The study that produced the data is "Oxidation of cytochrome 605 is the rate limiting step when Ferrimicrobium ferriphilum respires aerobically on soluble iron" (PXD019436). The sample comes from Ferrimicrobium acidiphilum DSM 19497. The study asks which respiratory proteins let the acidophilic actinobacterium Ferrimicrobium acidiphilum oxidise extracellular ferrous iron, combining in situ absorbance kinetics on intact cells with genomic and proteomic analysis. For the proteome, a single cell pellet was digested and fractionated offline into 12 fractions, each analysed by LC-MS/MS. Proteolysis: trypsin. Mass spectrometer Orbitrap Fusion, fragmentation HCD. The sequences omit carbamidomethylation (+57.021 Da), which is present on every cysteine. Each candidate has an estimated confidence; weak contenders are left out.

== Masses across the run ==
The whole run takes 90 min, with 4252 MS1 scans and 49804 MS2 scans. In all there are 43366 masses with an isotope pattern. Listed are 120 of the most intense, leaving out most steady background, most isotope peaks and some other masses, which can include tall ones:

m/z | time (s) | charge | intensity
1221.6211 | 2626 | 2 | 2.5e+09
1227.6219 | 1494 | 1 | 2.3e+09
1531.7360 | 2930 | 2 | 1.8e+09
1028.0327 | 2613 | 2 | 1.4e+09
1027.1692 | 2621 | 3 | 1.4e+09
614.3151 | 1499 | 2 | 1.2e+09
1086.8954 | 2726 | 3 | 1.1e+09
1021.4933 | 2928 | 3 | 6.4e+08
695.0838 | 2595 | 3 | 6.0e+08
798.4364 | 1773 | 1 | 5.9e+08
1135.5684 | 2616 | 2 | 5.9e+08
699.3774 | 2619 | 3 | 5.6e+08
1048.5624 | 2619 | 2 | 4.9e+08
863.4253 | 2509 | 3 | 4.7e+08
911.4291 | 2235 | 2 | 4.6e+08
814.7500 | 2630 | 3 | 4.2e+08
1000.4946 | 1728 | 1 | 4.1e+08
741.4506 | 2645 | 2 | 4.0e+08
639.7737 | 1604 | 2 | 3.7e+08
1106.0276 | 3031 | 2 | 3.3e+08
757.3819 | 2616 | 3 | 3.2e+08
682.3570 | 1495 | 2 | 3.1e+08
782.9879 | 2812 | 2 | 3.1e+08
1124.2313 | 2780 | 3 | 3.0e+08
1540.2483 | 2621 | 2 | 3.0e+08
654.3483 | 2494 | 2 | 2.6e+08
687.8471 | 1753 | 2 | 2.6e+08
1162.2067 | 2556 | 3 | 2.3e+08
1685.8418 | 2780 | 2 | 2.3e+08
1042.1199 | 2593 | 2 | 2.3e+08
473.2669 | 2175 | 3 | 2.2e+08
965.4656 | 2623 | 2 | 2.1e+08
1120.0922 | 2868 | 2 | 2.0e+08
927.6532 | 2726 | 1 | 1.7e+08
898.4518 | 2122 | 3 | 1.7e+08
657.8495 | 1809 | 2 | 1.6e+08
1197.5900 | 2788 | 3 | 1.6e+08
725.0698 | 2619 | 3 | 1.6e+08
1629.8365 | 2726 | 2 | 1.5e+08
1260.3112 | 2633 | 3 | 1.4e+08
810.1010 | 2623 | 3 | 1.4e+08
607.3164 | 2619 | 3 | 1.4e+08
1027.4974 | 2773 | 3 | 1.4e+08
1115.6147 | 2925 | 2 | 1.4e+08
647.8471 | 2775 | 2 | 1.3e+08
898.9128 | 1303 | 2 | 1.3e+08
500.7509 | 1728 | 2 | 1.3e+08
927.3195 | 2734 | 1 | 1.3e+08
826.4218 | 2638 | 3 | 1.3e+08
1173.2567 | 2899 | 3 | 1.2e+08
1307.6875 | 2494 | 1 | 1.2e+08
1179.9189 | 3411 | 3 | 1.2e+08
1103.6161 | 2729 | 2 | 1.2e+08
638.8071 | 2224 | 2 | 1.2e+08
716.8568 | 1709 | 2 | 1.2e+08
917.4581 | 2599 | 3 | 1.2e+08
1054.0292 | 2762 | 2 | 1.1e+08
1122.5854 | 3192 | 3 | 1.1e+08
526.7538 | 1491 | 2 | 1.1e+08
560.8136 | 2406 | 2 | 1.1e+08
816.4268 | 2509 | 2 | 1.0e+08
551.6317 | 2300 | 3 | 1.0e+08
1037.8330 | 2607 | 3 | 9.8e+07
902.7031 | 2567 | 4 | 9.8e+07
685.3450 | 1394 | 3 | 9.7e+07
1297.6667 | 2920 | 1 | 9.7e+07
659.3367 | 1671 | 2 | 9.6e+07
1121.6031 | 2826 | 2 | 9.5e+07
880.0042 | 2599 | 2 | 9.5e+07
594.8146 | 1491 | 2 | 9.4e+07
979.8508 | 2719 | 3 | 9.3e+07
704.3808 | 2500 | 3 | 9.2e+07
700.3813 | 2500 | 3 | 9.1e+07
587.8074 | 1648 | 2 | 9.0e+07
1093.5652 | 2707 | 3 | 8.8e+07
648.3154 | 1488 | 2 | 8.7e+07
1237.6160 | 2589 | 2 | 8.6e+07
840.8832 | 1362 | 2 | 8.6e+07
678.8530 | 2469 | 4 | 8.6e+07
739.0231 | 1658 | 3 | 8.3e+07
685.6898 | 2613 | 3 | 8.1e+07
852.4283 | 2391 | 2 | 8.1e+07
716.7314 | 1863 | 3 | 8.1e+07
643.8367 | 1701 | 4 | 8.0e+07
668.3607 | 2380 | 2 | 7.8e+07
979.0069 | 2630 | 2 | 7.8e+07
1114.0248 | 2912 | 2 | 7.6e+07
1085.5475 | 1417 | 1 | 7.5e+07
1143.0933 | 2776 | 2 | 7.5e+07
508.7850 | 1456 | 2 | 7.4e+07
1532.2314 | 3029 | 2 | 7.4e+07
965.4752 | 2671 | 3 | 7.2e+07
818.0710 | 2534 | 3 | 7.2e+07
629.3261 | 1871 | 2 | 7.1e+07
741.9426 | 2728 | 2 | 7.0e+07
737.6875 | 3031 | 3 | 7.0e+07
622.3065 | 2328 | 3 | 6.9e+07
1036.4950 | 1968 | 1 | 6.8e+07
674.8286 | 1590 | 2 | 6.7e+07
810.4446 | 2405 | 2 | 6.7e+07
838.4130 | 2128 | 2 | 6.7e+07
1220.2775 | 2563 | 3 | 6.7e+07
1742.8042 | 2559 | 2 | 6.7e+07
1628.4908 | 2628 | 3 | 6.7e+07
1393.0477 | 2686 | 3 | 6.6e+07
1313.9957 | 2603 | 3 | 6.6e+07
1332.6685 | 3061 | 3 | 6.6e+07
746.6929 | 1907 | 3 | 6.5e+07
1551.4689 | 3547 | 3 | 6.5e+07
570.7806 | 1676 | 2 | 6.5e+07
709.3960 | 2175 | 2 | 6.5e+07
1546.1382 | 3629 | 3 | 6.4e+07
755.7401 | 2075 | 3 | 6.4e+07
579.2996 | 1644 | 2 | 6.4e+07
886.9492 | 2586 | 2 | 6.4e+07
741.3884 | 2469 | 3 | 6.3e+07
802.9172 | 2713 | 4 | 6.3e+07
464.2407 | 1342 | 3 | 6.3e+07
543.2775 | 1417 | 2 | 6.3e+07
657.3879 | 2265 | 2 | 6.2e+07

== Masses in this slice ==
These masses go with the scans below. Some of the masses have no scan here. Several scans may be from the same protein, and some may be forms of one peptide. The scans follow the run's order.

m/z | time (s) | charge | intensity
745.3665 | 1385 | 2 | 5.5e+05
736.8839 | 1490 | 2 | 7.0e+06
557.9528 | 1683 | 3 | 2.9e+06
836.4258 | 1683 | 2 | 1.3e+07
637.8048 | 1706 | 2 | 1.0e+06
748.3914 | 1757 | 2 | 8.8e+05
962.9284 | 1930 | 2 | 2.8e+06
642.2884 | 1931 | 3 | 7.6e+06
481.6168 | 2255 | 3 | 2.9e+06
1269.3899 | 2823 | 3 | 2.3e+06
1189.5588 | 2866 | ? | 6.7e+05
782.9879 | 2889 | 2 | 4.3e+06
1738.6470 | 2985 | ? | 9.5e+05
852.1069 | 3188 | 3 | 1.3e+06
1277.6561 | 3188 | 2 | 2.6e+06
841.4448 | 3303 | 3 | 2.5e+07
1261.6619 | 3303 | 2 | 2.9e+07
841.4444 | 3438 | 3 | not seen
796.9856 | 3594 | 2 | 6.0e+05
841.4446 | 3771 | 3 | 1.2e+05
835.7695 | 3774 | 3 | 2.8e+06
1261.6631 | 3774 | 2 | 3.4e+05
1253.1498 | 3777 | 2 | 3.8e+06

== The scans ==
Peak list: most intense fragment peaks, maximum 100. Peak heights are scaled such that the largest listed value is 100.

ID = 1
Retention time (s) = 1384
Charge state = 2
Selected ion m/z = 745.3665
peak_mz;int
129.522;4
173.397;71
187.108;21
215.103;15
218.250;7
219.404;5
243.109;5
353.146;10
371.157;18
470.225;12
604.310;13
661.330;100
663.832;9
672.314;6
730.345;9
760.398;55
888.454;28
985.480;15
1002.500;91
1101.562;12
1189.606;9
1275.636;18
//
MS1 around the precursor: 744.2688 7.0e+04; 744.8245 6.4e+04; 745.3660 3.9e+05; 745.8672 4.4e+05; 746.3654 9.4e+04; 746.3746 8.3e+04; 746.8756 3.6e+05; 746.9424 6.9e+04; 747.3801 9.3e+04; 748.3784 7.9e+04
Ranking:
#1 DVSSVNQVGSDQVR (near certain)
Fragment matches:
m/z 661.33: y6
m/z 1002.50: y9
m/z 760.40: y7
m/z 888.45: y8
m/z 187.11: a2
m/z 371.16: b4-H2O
m/z 1275.64: y12
m/z 985.48: y9-NH3
m/z 215.10: b2
m/z 604.31: y5
m/z 1101.56: y10
m/z 470.23: b5-H2O
m/z 730.35: b7
m/z 243.11: internal-NQ

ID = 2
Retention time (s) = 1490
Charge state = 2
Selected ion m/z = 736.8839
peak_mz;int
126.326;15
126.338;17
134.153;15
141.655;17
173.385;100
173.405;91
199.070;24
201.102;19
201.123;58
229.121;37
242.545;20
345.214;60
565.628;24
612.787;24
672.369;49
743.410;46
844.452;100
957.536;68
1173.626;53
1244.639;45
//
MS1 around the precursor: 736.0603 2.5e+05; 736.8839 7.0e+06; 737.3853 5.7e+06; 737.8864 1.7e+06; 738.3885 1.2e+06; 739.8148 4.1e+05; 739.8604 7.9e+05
Ranking:
#1 EVASELTAANAAPTK (near certain)
Fragment matches:
m/z 844.45: y9
m/z 957.54: y10
m/z 345.21: y3
m/z 201.12: a2
m/z 1173.63: y12
m/z 672.37: y7
m/z 743.41: y8
m/z 1244.64: y13
m/z 229.12: b2

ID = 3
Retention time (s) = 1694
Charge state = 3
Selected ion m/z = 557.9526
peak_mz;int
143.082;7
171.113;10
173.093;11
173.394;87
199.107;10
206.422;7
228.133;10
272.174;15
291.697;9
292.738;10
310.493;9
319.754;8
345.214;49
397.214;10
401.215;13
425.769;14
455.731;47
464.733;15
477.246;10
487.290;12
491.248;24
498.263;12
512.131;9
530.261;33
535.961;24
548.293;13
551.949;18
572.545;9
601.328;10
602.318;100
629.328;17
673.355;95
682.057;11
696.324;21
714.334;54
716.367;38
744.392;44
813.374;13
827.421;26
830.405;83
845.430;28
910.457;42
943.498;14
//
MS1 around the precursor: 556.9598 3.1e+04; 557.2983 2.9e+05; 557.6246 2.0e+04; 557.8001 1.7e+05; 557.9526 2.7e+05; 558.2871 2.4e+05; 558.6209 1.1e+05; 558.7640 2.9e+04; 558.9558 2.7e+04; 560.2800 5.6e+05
Ranking:
#1 TPEVASELTAAN[+0.9840]AAPTK (near certain)
Fragment matches:
m/z 602.32: y6
m/z 673.36: y7
m/z 714.33: b7
m/z 345.21: y3
m/z 744.39: y8
m/z 910.46: b9-H2O
m/z 845.43: y9
m/z 827.42: b8
m/z 696.32: b7-H2O
m/z 551.95: p-H2O(3+)
m/z 487.29: y5
m/z 498.26: b5
m/z 173.09: internal-TA
m/z 199.11: b2
m/z 171.11: a2
m/z 143.08: internal-AA

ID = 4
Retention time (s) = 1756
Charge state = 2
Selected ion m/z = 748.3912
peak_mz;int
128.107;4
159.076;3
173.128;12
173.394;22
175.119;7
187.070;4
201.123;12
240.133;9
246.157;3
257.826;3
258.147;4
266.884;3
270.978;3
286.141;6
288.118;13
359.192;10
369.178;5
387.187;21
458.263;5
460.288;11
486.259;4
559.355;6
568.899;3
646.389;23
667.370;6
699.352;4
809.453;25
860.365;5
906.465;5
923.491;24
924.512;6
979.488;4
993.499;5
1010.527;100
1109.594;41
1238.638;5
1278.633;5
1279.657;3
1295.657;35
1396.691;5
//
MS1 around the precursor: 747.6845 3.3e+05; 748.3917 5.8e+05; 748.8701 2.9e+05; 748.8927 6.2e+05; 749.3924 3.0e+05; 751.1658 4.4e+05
Ranking:
#1 VTGEVSNYSVTLAR (near certain)
Fragment matches:
m/z 1010.53: y9
m/z 1109.59: y10
m/z 1295.66: y12
m/z 809.45: y7
m/z 923.49: y8
m/z 646.39: y6
m/z 387.19: b4
m/z 288.12: internal-TGE
m/z 173.13: a2
m/z 201.12: b2
m/z 460.29: y4
m/z 359.19: a4
m/z 240.13: b3-H2O
m/z 175.12: y1
m/z 286.14: internal-GEV
m/z 559.36: y5
m/z 458.26: a5
m/z 906.47: y8-NH3
m/z 1238.64: y11
m/z 993.50: y9-NH3
m/z 369.18: b4-H2O
m/z 1278.63: y12-NH3
m/z 486.26: b5
m/z 258.15: b3
m/z 187.07: internal-GE
m/z 159.08: internal-TG
m/z 246.16: y2

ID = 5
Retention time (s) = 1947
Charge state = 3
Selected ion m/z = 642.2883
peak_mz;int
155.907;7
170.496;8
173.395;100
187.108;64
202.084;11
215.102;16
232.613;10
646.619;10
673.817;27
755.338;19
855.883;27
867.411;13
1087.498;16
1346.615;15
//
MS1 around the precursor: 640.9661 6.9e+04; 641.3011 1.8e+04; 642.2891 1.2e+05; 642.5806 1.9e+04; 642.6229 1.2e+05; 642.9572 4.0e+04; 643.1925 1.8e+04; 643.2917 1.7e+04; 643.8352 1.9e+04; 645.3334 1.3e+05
Ranking:
#1 DVSNYGTTGYYWHYAK (very likely)
Fragment matches:
m/z 187.11: a2
m/z 673.82: y11(2+)
m/z 855.88: y14(2+)
m/z 755.34: y12(2+)
m/z 1087.50: y8
m/z 215.10: b2
m/z 1346.62: y11
m/z 867.41: y6

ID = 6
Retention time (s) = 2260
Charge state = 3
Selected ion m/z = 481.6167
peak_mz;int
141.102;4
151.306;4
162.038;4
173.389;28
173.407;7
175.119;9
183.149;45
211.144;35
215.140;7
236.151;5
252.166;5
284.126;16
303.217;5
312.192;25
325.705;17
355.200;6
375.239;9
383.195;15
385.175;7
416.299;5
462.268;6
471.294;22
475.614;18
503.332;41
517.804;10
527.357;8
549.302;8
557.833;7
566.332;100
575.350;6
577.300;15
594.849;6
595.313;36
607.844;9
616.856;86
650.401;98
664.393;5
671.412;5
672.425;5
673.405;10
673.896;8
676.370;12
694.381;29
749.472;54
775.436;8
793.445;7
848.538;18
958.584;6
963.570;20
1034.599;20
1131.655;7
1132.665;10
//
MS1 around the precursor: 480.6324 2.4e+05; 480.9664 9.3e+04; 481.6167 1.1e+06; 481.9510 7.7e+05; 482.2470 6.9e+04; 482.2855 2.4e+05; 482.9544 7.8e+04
Ranking:
#1 PLTPADVVFSLKR (near certain)
Fragment matches:
m/z 566.33: y10(2+)
m/z 650.40: y5
m/z 616.86: y11(2+)
m/z 749.47: y6
m/z 183.15: a2
m/z 503.33: y4
m/z 595.31: b6
m/z 211.14: b2
m/z 694.38: b7
m/z 312.19: b3
m/z 1034.60: y9
m/z 963.57: y8
m/z 848.54: y7
m/z 475.61: p-H2O(3+)
m/z 325.71: y5(2+)
m/z 284.13: internal-PAD
m/z 577.30: b6-H2O
m/z 383.20: internal-PADV
m/z 676.37: b7-H2O
m/z 673.41: y12(2+)
m/z 517.80: y9(2+)
m/z 175.12: y1
m/z 607.84: y11-H2O(2+)
m/z 375.24: y6(2+)
m/z 775.44: b8-H2O
m/z 385.18: internal-TPAD
m/z 793.45: b8
m/z 215.14: internal-LT
m/z 1131.66: y10
m/z 462.27: b5-H2O
m/z 664.39: y12-H2O(2+)
m/z 416.30: y3
m/z 303.22: y2
m/z 252.17: y4(2+)

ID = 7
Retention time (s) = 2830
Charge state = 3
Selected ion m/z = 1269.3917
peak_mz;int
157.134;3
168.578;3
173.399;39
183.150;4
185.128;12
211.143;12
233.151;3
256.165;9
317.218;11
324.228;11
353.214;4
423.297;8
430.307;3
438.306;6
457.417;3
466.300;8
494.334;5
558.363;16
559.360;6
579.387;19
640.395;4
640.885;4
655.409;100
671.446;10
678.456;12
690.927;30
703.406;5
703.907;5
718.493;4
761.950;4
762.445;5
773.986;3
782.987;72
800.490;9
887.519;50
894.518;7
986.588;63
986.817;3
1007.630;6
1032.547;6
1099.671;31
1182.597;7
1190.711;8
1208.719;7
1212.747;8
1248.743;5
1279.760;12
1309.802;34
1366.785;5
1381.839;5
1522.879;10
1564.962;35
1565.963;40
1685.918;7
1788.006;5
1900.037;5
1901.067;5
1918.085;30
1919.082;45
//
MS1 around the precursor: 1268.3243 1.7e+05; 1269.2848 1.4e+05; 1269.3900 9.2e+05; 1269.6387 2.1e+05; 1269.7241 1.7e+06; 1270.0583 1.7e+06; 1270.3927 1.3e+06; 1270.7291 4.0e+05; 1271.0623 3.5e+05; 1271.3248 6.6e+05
Ranking:
#1 AGYAKGFNLQLVLPPYFYAKLAAPLIVSELGAIGIK (very likely)
Fragment matches:
m/z 655.41: y13(2+)
m/z 782.99: y16(2+)
m/z 986.59: y10
m/z 887.52: y9
m/z 1565.96: y16+i
m/z 1564.96: y16
m/z 1309.80: y13
m/z 1099.67: y11
m/z 690.93: y14(2+)
m/z 558.36: y6
m/z 211.14: internal-LP
m/z 185.13: internal-LA
m/z 324.23: internal-PLI
m/z 317.22: y3
m/z 671.45: y7
m/z 256.17: internal-LAA
m/z 800.49: y8
m/z 1212.75: y12
m/z 423.30: internal-LVLP
m/z 183.15: internal-LP-CO
m/z 430.31: y4
m/z 773.99: y16-H2O(2+)
m/z 157.13: internal-LA-CO

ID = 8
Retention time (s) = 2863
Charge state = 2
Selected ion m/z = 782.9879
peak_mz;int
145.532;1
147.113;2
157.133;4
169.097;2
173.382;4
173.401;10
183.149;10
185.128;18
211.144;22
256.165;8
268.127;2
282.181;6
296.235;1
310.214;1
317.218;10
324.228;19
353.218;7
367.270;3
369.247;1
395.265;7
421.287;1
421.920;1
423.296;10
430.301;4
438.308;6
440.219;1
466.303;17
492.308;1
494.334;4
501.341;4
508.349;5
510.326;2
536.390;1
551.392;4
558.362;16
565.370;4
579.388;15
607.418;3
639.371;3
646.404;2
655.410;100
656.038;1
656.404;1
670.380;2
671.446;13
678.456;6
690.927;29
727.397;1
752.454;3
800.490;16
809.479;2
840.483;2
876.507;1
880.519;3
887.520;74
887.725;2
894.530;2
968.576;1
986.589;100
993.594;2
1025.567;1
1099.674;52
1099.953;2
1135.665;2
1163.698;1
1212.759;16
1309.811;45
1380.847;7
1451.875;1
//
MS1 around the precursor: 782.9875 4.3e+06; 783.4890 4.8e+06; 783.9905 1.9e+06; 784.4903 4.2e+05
Against scan 7, this peptide measures about 2241.19 Da lighter. Recurring here: scan 7's y8, y9, y10, y11, y12, y13, y13(2+) and y14(2+).
Ranking:
#1 LAAPLIVSELGAIGIK (near certain)
Fragment matches:
m/z 986.59: y10
m/z 655.41: y13(2+)
m/z 887.52: y9
m/z 1099.67: y11
m/z 1309.81: y13
m/z 690.93: y14(2+)
m/z 211.14: internal-PL
m/z 324.23: internal-PLI
m/z 185.13: b2
m/z 466.30: b5
m/z 558.36: y6
m/z 800.49: y8
m/z 1212.76: y12
m/z 579.39: b6
m/z 671.45: y7
m/z 423.30: internal-PLIV
m/z 317.22: y3
m/z 183.15: internal-PL-CO
m/z 256.17: b3
m/z 353.22: b4
m/z 1380.85: y14
m/z 395.27: internal-APLI
m/z 678.46: b7
m/z 282.18: internal-APL
m/z 438.31: a5
m/z 551.39: a6
m/z 430.30: y4
m/z 501.34: y5
m/z 157.13: a2
m/z 639.37: internal-PLIVSE
m/z 894.53: b9
m/z 147.11: y1
m/z 646.40: y13-H2O(2+)
m/z 169.10: internal-AP
m/z 510.33: internal-PLIVS
m/z 1135.67: b12
m/z 1451.88: y15
m/z 968.58: y10-H2O

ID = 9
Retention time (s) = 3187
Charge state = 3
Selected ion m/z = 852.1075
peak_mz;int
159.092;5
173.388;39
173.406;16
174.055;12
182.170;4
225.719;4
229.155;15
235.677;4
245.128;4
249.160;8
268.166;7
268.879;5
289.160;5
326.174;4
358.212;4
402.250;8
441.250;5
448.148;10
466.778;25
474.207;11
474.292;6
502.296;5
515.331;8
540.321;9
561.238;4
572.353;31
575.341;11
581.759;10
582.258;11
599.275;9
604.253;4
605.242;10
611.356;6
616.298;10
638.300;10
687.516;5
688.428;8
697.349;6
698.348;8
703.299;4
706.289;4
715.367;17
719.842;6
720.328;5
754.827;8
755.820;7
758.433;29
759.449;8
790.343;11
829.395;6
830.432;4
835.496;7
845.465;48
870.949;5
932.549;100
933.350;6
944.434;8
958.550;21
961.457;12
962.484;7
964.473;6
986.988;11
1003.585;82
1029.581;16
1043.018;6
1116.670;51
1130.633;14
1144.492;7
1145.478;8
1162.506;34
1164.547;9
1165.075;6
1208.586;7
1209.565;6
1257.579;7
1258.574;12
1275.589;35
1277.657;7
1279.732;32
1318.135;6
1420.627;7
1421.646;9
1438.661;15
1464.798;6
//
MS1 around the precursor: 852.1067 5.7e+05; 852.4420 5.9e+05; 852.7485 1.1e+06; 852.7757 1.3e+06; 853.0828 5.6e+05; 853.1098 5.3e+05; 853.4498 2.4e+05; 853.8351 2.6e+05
Ranking:
#1 QITSDAVNDW[+31.9898]LYIAPFITVIDK (very likely)
Fragment matches:
m/z 932.55: y8
m/z 1003.59: y9
m/z 1116.67: y10
m/z 1275.59: b11
m/z 1162.51: b10
m/z 1279.73: y11
m/z 466.78: y8(2+)
m/z 715.37: b7
m/z 1438.66: b12
m/z 1258.57: b11-NH3
m/z 575.34: y5
m/z 448.15: internal-NDW[+31.9898]
m/z 616.30: b6
m/z 599.28: b6-NH3
m/z 944.43: b9
m/z 1145.48: b10-NH3
m/z 688.43: y6
m/z 835.50: y7
m/z 1277.66: p(2+)
m/z 1144.49: b10-H2O
m/z 1257.58: b11-H2O
m/z 697.35: b7-H2O
m/z 474.29: y4
m/z 159.09: imm W
m/z 502.30: y9(2+)
m/z 358.21: internal-PFI
m/z 245.13: internal-PF
m/z 326.17: b3-NH3

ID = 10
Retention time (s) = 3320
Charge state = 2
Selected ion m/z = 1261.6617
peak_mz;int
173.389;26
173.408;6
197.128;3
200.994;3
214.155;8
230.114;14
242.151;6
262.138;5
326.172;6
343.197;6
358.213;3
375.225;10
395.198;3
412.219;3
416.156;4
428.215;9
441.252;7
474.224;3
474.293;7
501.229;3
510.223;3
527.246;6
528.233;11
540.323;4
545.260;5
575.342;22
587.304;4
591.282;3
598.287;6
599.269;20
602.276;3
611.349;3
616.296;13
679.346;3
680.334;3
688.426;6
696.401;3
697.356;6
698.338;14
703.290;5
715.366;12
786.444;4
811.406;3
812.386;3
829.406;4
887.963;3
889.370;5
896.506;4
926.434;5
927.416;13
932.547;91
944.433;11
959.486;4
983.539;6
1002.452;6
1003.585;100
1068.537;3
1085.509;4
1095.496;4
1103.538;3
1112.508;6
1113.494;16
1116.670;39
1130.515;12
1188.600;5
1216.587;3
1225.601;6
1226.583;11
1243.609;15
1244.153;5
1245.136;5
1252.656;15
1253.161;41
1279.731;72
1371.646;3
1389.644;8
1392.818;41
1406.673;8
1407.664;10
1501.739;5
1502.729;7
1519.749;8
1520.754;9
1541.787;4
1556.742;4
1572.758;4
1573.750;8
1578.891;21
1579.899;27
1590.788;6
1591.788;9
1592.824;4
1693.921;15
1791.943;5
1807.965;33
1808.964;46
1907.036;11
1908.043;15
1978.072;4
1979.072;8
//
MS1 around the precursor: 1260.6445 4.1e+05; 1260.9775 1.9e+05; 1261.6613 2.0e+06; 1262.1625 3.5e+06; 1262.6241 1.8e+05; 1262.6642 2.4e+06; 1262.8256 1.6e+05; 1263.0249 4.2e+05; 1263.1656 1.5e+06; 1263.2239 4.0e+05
Relative to scan 9, the neutral mass is about 31.99 Da lighter. The peaks in common include scan 9's b9, y4, y5, y6, y8, y9, y10 and y11. Moved by the same mass: that scan's b10 to 1130.52, b11 to 1243.61, b12 to 1406.67.
Ranking:
#1 QITSDAVNDWLYIAPFITVIDK (near certain)
Fragment matches:
m/z 1003.59: y9
m/z 932.55: y8
m/z 1279.73: y11
m/z 1808.96: y15+i
m/z 1253.16: p-NH3(2+)
m/z 1392.82: y12
m/z 1116.67: y10
m/z 1807.97: y15
m/z 1579.90: y13+i
m/z 575.34: y5
m/z 1578.89: y13
m/z 599.27: b6-NH3
m/z 1113.49: b10-NH3
m/z 1252.66: p-H2O(2+)
m/z 1908.04: y16+i
m/z 1243.61: b11
m/z 1693.92: y14
m/z 698.34: b7-NH3
m/z 616.30: b6
m/z 927.42: b9-NH3
m/z 1130.52: b10
m/z 715.37: b7
m/z 1226.58: b11-NH3
m/z 944.43: b9
m/z 528.23: b5-NH3
m/z 1907.04: y16
m/z 375.23: y3
m/z 1520.75: b13+i
m/z 1591.79: b14+i
m/z 214.16: a2
m/z 1979.07: y17+i
m/z 1406.67: b12
m/z 1389.64: b12-NH3
m/z 1519.75: b13
m/z 1573.75: b14-NH3
m/z 1502.73: b13-NH3
m/z 474.29: y4
m/z 697.36: b7-H2O
m/z 1590.79: b14
m/z 598.29: b6-H2O
m/z 242.15: b2
m/z 326.17: b3-NH3
m/z 1112.51: b10-H2O
m/z 527.25: b5-H2O
m/z 688.43: y6
m/z 343.20: b3
m/z 1501.74: b13-H2O
m/z 262.14: y2
m/z 545.26: b5
m/z 1978.07: y17
m/z 416.16: internal-NDW
m/z 1572.76: b14-H2O
m/z 829.41: b8
m/z 358.21: internal-PFI
m/z 812.39: b8-NH3
m/z 412.22: b4-H2O

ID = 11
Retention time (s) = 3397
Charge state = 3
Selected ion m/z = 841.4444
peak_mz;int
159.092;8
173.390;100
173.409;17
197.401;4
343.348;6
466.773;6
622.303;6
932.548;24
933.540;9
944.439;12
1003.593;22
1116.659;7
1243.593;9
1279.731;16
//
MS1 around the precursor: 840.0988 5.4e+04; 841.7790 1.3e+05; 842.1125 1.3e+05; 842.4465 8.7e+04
The same neutral mass as scan 10, at another charge. Recurring here: scan 10's b9, b11, y8, y9, y10 and y11.
Ranking:
#1 QITSDAVNDWLYIAPFITVIDK (toss-up)
Fragment matches:
m/z 932.55: y8
m/z 1003.59: y9
m/z 1279.73: y11
m/z 944.44: b9
m/z 1243.59: b11
m/z 159.09: imm W
m/z 1116.66: y10
m/z 466.77: y8(2+)

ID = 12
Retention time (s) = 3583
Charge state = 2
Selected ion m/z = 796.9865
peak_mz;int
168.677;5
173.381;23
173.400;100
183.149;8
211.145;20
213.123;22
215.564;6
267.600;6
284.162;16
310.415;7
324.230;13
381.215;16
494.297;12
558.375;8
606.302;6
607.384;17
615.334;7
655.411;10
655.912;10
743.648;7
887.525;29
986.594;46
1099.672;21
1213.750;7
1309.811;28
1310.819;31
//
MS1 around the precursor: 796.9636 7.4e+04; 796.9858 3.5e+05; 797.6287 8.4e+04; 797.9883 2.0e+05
Ranking:
#1 [+27.9949]-LAAPLIVSELGAIGIK (toss-up)
Fragment matches:
m/z 986.59: y10
m/z 1310.82: y13+i
m/z 887.53: y9
m/z 1309.81: y13
m/z 213.12: b2
m/z 1099.67: y11
m/z 211.15: internal-PL
m/z 607.38: b6
m/z 284.16: b3
m/z 381.22: b4
m/z 324.23: internal-PLI
m/z 494.30: b5
m/z 655.91: y13(2+)+i
m/z 655.41: y13(2+)
m/z 183.15: internal-PL-CO

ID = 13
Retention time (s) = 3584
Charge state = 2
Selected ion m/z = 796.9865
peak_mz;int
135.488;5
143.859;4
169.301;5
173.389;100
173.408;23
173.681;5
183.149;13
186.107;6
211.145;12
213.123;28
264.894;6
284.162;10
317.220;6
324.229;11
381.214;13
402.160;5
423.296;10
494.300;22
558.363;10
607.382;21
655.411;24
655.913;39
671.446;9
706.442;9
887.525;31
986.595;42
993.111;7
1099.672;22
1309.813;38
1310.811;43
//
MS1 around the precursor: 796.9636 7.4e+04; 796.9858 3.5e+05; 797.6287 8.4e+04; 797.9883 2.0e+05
Compared with scan 8, this peptide measures about 28.00 Da heavier. Recurring here: scan 8's y3, y6, y7, y9, y10, y11, y13 and y13(2+). Moved by the same mass: that scan's b2 to 213.12, b3 to 284.16, b4 to 381.21, b5 to 494.30, b6 to 607.38.
Ranking:
#1 [+27.9949]-LAAPLIVSELGAIGIK (very likely)
Fragment matches:
m/z 1310.81: y13+i
m/z 986.60: y10
m/z 1309.81: y13
m/z 887.53: y9
m/z 213.12: b2
m/z 655.41: y13(2+)
m/z 494.30: b5
m/z 1099.67: y11
m/z 607.38: b6
m/z 381.21: b4
m/z 183.15: internal-PL-CO
m/z 211.15: internal-PL
m/z 324.23: internal-PLI
m/z 284.16: b3
m/z 558.36: y6
m/z 423.30: internal-PLIV
m/z 706.44: b7
m/z 671.45: y7
m/z 317.22: y3

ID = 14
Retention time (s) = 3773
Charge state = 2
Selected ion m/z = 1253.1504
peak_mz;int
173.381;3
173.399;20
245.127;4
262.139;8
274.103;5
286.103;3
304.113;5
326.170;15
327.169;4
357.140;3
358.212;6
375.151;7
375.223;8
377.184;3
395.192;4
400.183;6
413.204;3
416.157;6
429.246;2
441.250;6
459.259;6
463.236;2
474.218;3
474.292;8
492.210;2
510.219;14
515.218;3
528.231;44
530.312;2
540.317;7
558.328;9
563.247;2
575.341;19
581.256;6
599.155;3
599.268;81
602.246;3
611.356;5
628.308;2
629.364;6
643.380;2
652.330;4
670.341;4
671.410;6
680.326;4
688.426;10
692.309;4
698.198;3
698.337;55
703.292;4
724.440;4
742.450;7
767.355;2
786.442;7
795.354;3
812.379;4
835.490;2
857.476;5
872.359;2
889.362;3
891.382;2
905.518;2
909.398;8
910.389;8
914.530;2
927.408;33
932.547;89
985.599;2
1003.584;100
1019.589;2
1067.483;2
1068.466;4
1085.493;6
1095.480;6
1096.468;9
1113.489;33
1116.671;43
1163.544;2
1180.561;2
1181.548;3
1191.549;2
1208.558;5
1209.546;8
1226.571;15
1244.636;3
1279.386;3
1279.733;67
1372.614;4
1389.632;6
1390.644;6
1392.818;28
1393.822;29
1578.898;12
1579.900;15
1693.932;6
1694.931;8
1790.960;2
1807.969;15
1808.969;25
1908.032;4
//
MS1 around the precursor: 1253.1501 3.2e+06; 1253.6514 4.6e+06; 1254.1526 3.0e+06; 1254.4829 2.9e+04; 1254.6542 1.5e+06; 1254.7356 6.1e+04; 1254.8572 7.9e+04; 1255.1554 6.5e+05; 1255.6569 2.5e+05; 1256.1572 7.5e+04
Against scan 10, this peptide measures about 17.02 Da lighter. Recurring here: that scan's y8, y9, y10, y11, y12, y13, y14 and y15. Shifted by that mass: scan 10's b3 to 326.17, b5 to 528.23, b6 to 599.27, b7 to 698.34, b8 to 812.38.
Ranking:
#1 [-17.0265]-QITSDAVNDWLYIAPFITVIDK (near certain)
Fragment matches:
m/z 1003.58: y9
m/z 932.55: y8
m/z 599.27: b6
m/z 1279.73: y11
m/z 698.34: b7
m/z 528.23: b5
m/z 1116.67: y10
m/z 927.41: b9
m/z 1113.49: b10
m/z 1393.82: y12+i
m/z 1392.82: y12
m/z 1808.97: y15+i
m/z 575.34: y5
m/z 326.17: b3
m/z 1579.90: y13+i
m/z 1807.97: y15
m/z 1226.57: b11
m/z 510.22: b5-H2O
m/z 1578.90: y13
m/z 688.43: y6
m/z 1096.47: b10-NH3
m/z 558.33: internal-PFITV
m/z 1694.93: y14+i
m/z 375.22: y3
m/z 910.39: b9-NH3
m/z 474.29: y4
m/z 1209.55: b11-NH3
m/z 262.14: y2
m/z 909.40: b9-H2O
m/z 375.15: internal-TSDA
m/z 358.21: internal-PFI
m/z 1693.93: y14
m/z 400.18: internal-DAVN
m/z 581.26: b6-H2O
m/z 1390.64: b12+i
m/z 671.41: internal-PFITVI
m/z 1085.49: a10
m/z 1095.48: b10-H2O
m/z 459.26: internal-PFIT
m/z 1389.63: b12
m/z 416.16: internal-NDW
m/z 1208.56: b11-H2O
m/z 274.10: internal-SDA
m/z 304.11: internal-TSD
m/z 395.19: b4-H2O
m/z 812.38: b8
m/z 245.13: internal-PF
m/z 680.33: b7-H2O
m/z 1372.61: b12-NH3
m/z 670.34: a7
m/z 413.20: b4
m/z 1244.64: p-NH3(2+)
m/z 286.10: internal-TSD-H2O
m/z 795.35: b8-NH3
m/z 914.53: y8-H2O
m/z 463.24: internal-WLY
m/z 835.49: y7

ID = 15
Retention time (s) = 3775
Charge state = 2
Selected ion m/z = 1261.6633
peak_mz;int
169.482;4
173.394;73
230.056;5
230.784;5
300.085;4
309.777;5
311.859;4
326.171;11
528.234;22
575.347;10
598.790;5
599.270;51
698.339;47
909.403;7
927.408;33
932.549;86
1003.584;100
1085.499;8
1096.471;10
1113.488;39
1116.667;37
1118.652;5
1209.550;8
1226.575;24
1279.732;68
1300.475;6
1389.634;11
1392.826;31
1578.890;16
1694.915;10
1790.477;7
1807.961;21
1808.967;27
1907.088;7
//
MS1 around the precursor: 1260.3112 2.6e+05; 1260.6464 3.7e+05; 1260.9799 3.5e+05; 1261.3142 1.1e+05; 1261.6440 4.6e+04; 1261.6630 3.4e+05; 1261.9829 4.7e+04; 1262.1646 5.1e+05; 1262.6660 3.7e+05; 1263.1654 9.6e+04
The same precursor as scan 10, but 8 min later. Recurring here: that scan's y5, y8, y9, y10, y11, y12, y13 and y15.
Ranking:
#1 QITSDAVNDWLYIAPFITVIDK (very likely)
Fragment matches:
m/z 1003.58: y9
m/z 932.55: y8
m/z 1279.73: y11
m/z 599.27: b6-NH3
m/z 698.34: b7-NH3
m/z 1113.49: b10-NH3
m/z 1116.67: y10
m/z 927.41: b9-NH3
m/z 1392.83: y12
m/z 1808.97: y15+i
m/z 1226.58: b11-NH3
m/z 528.23: b5-NH3
m/z 1807.96: y15
m/z 1578.89: y13
m/z 1389.63: b12-NH3
m/z 326.17: b3-NH3
m/z 575.35: y5

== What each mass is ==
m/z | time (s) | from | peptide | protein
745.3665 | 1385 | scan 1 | DVSSVNQVGSDQVR | hbpA
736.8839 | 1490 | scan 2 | EVASELTAANAAPTK | hbpA
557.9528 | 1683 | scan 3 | TPEVASELTAAN[+0.9840]AAPTK | hbpA
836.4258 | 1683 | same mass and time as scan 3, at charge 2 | TPEVASELTAAN[+0.9840]AAPTK | hbpA
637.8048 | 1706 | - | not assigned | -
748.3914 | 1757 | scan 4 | VTGEVSNYSVTLAR | hbpA
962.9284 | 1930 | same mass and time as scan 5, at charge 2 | DVSNYGTTGYYWHYAK | hbpA
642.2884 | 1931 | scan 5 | DVSNYGTTGYYWHYAK | hbpA
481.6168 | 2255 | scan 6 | PLTPADVVFSLKR | hbpA
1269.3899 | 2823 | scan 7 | AGYAKGFNLQLVLPPYFYAKLAAPLIVSELGAIGIK | hbpA
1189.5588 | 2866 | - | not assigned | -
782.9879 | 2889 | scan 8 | LAAPLIVSELGAIGIK | hbpA
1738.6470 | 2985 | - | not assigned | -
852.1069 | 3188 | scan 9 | QITSDAVNDW[+31.9898]LYIAPFITVIDK | hbpA
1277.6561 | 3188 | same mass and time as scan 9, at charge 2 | QITSDAVNDW[+31.9898]LYIAPFITVIDK | hbpA
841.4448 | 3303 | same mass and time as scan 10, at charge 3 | QITSDAVNDWLYIAPFITVIDK | hbpA
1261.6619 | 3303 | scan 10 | QITSDAVNDWLYIAPFITVIDK | hbpA
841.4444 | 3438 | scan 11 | QITSDAVNDWLYIAPFITVIDK (uncertain) | hbpA, if the peptide is right
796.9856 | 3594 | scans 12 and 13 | [+27.9949]-LAAPLIVSELGAIGIK | hbpA
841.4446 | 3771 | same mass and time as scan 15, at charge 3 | QITSDAVNDWLYIAPFITVIDK | hbpA
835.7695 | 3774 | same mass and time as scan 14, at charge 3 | [-17.0265]-QITSDAVNDWLYIAPFITVIDK | hbpA
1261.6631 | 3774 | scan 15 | QITSDAVNDWLYIAPFITVIDK | hbpA
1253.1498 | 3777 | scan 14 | [-17.0265]-QITSDAVNDWLYIAPFITVIDK | hbpA

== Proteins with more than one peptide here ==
- Scans 1, 2, 3, 4, 5, 6, 7, 8, 9, 10, 13, 14 and 15: 9 peptides of Heme-binding protein A (hbpA, A0A0D8FTQ9). These scans cover residues 120-132, 147-160, 203-216, 355-390, 423-455 and 468-489 of its 525 residues. Scans 11 and 12 may belong here too.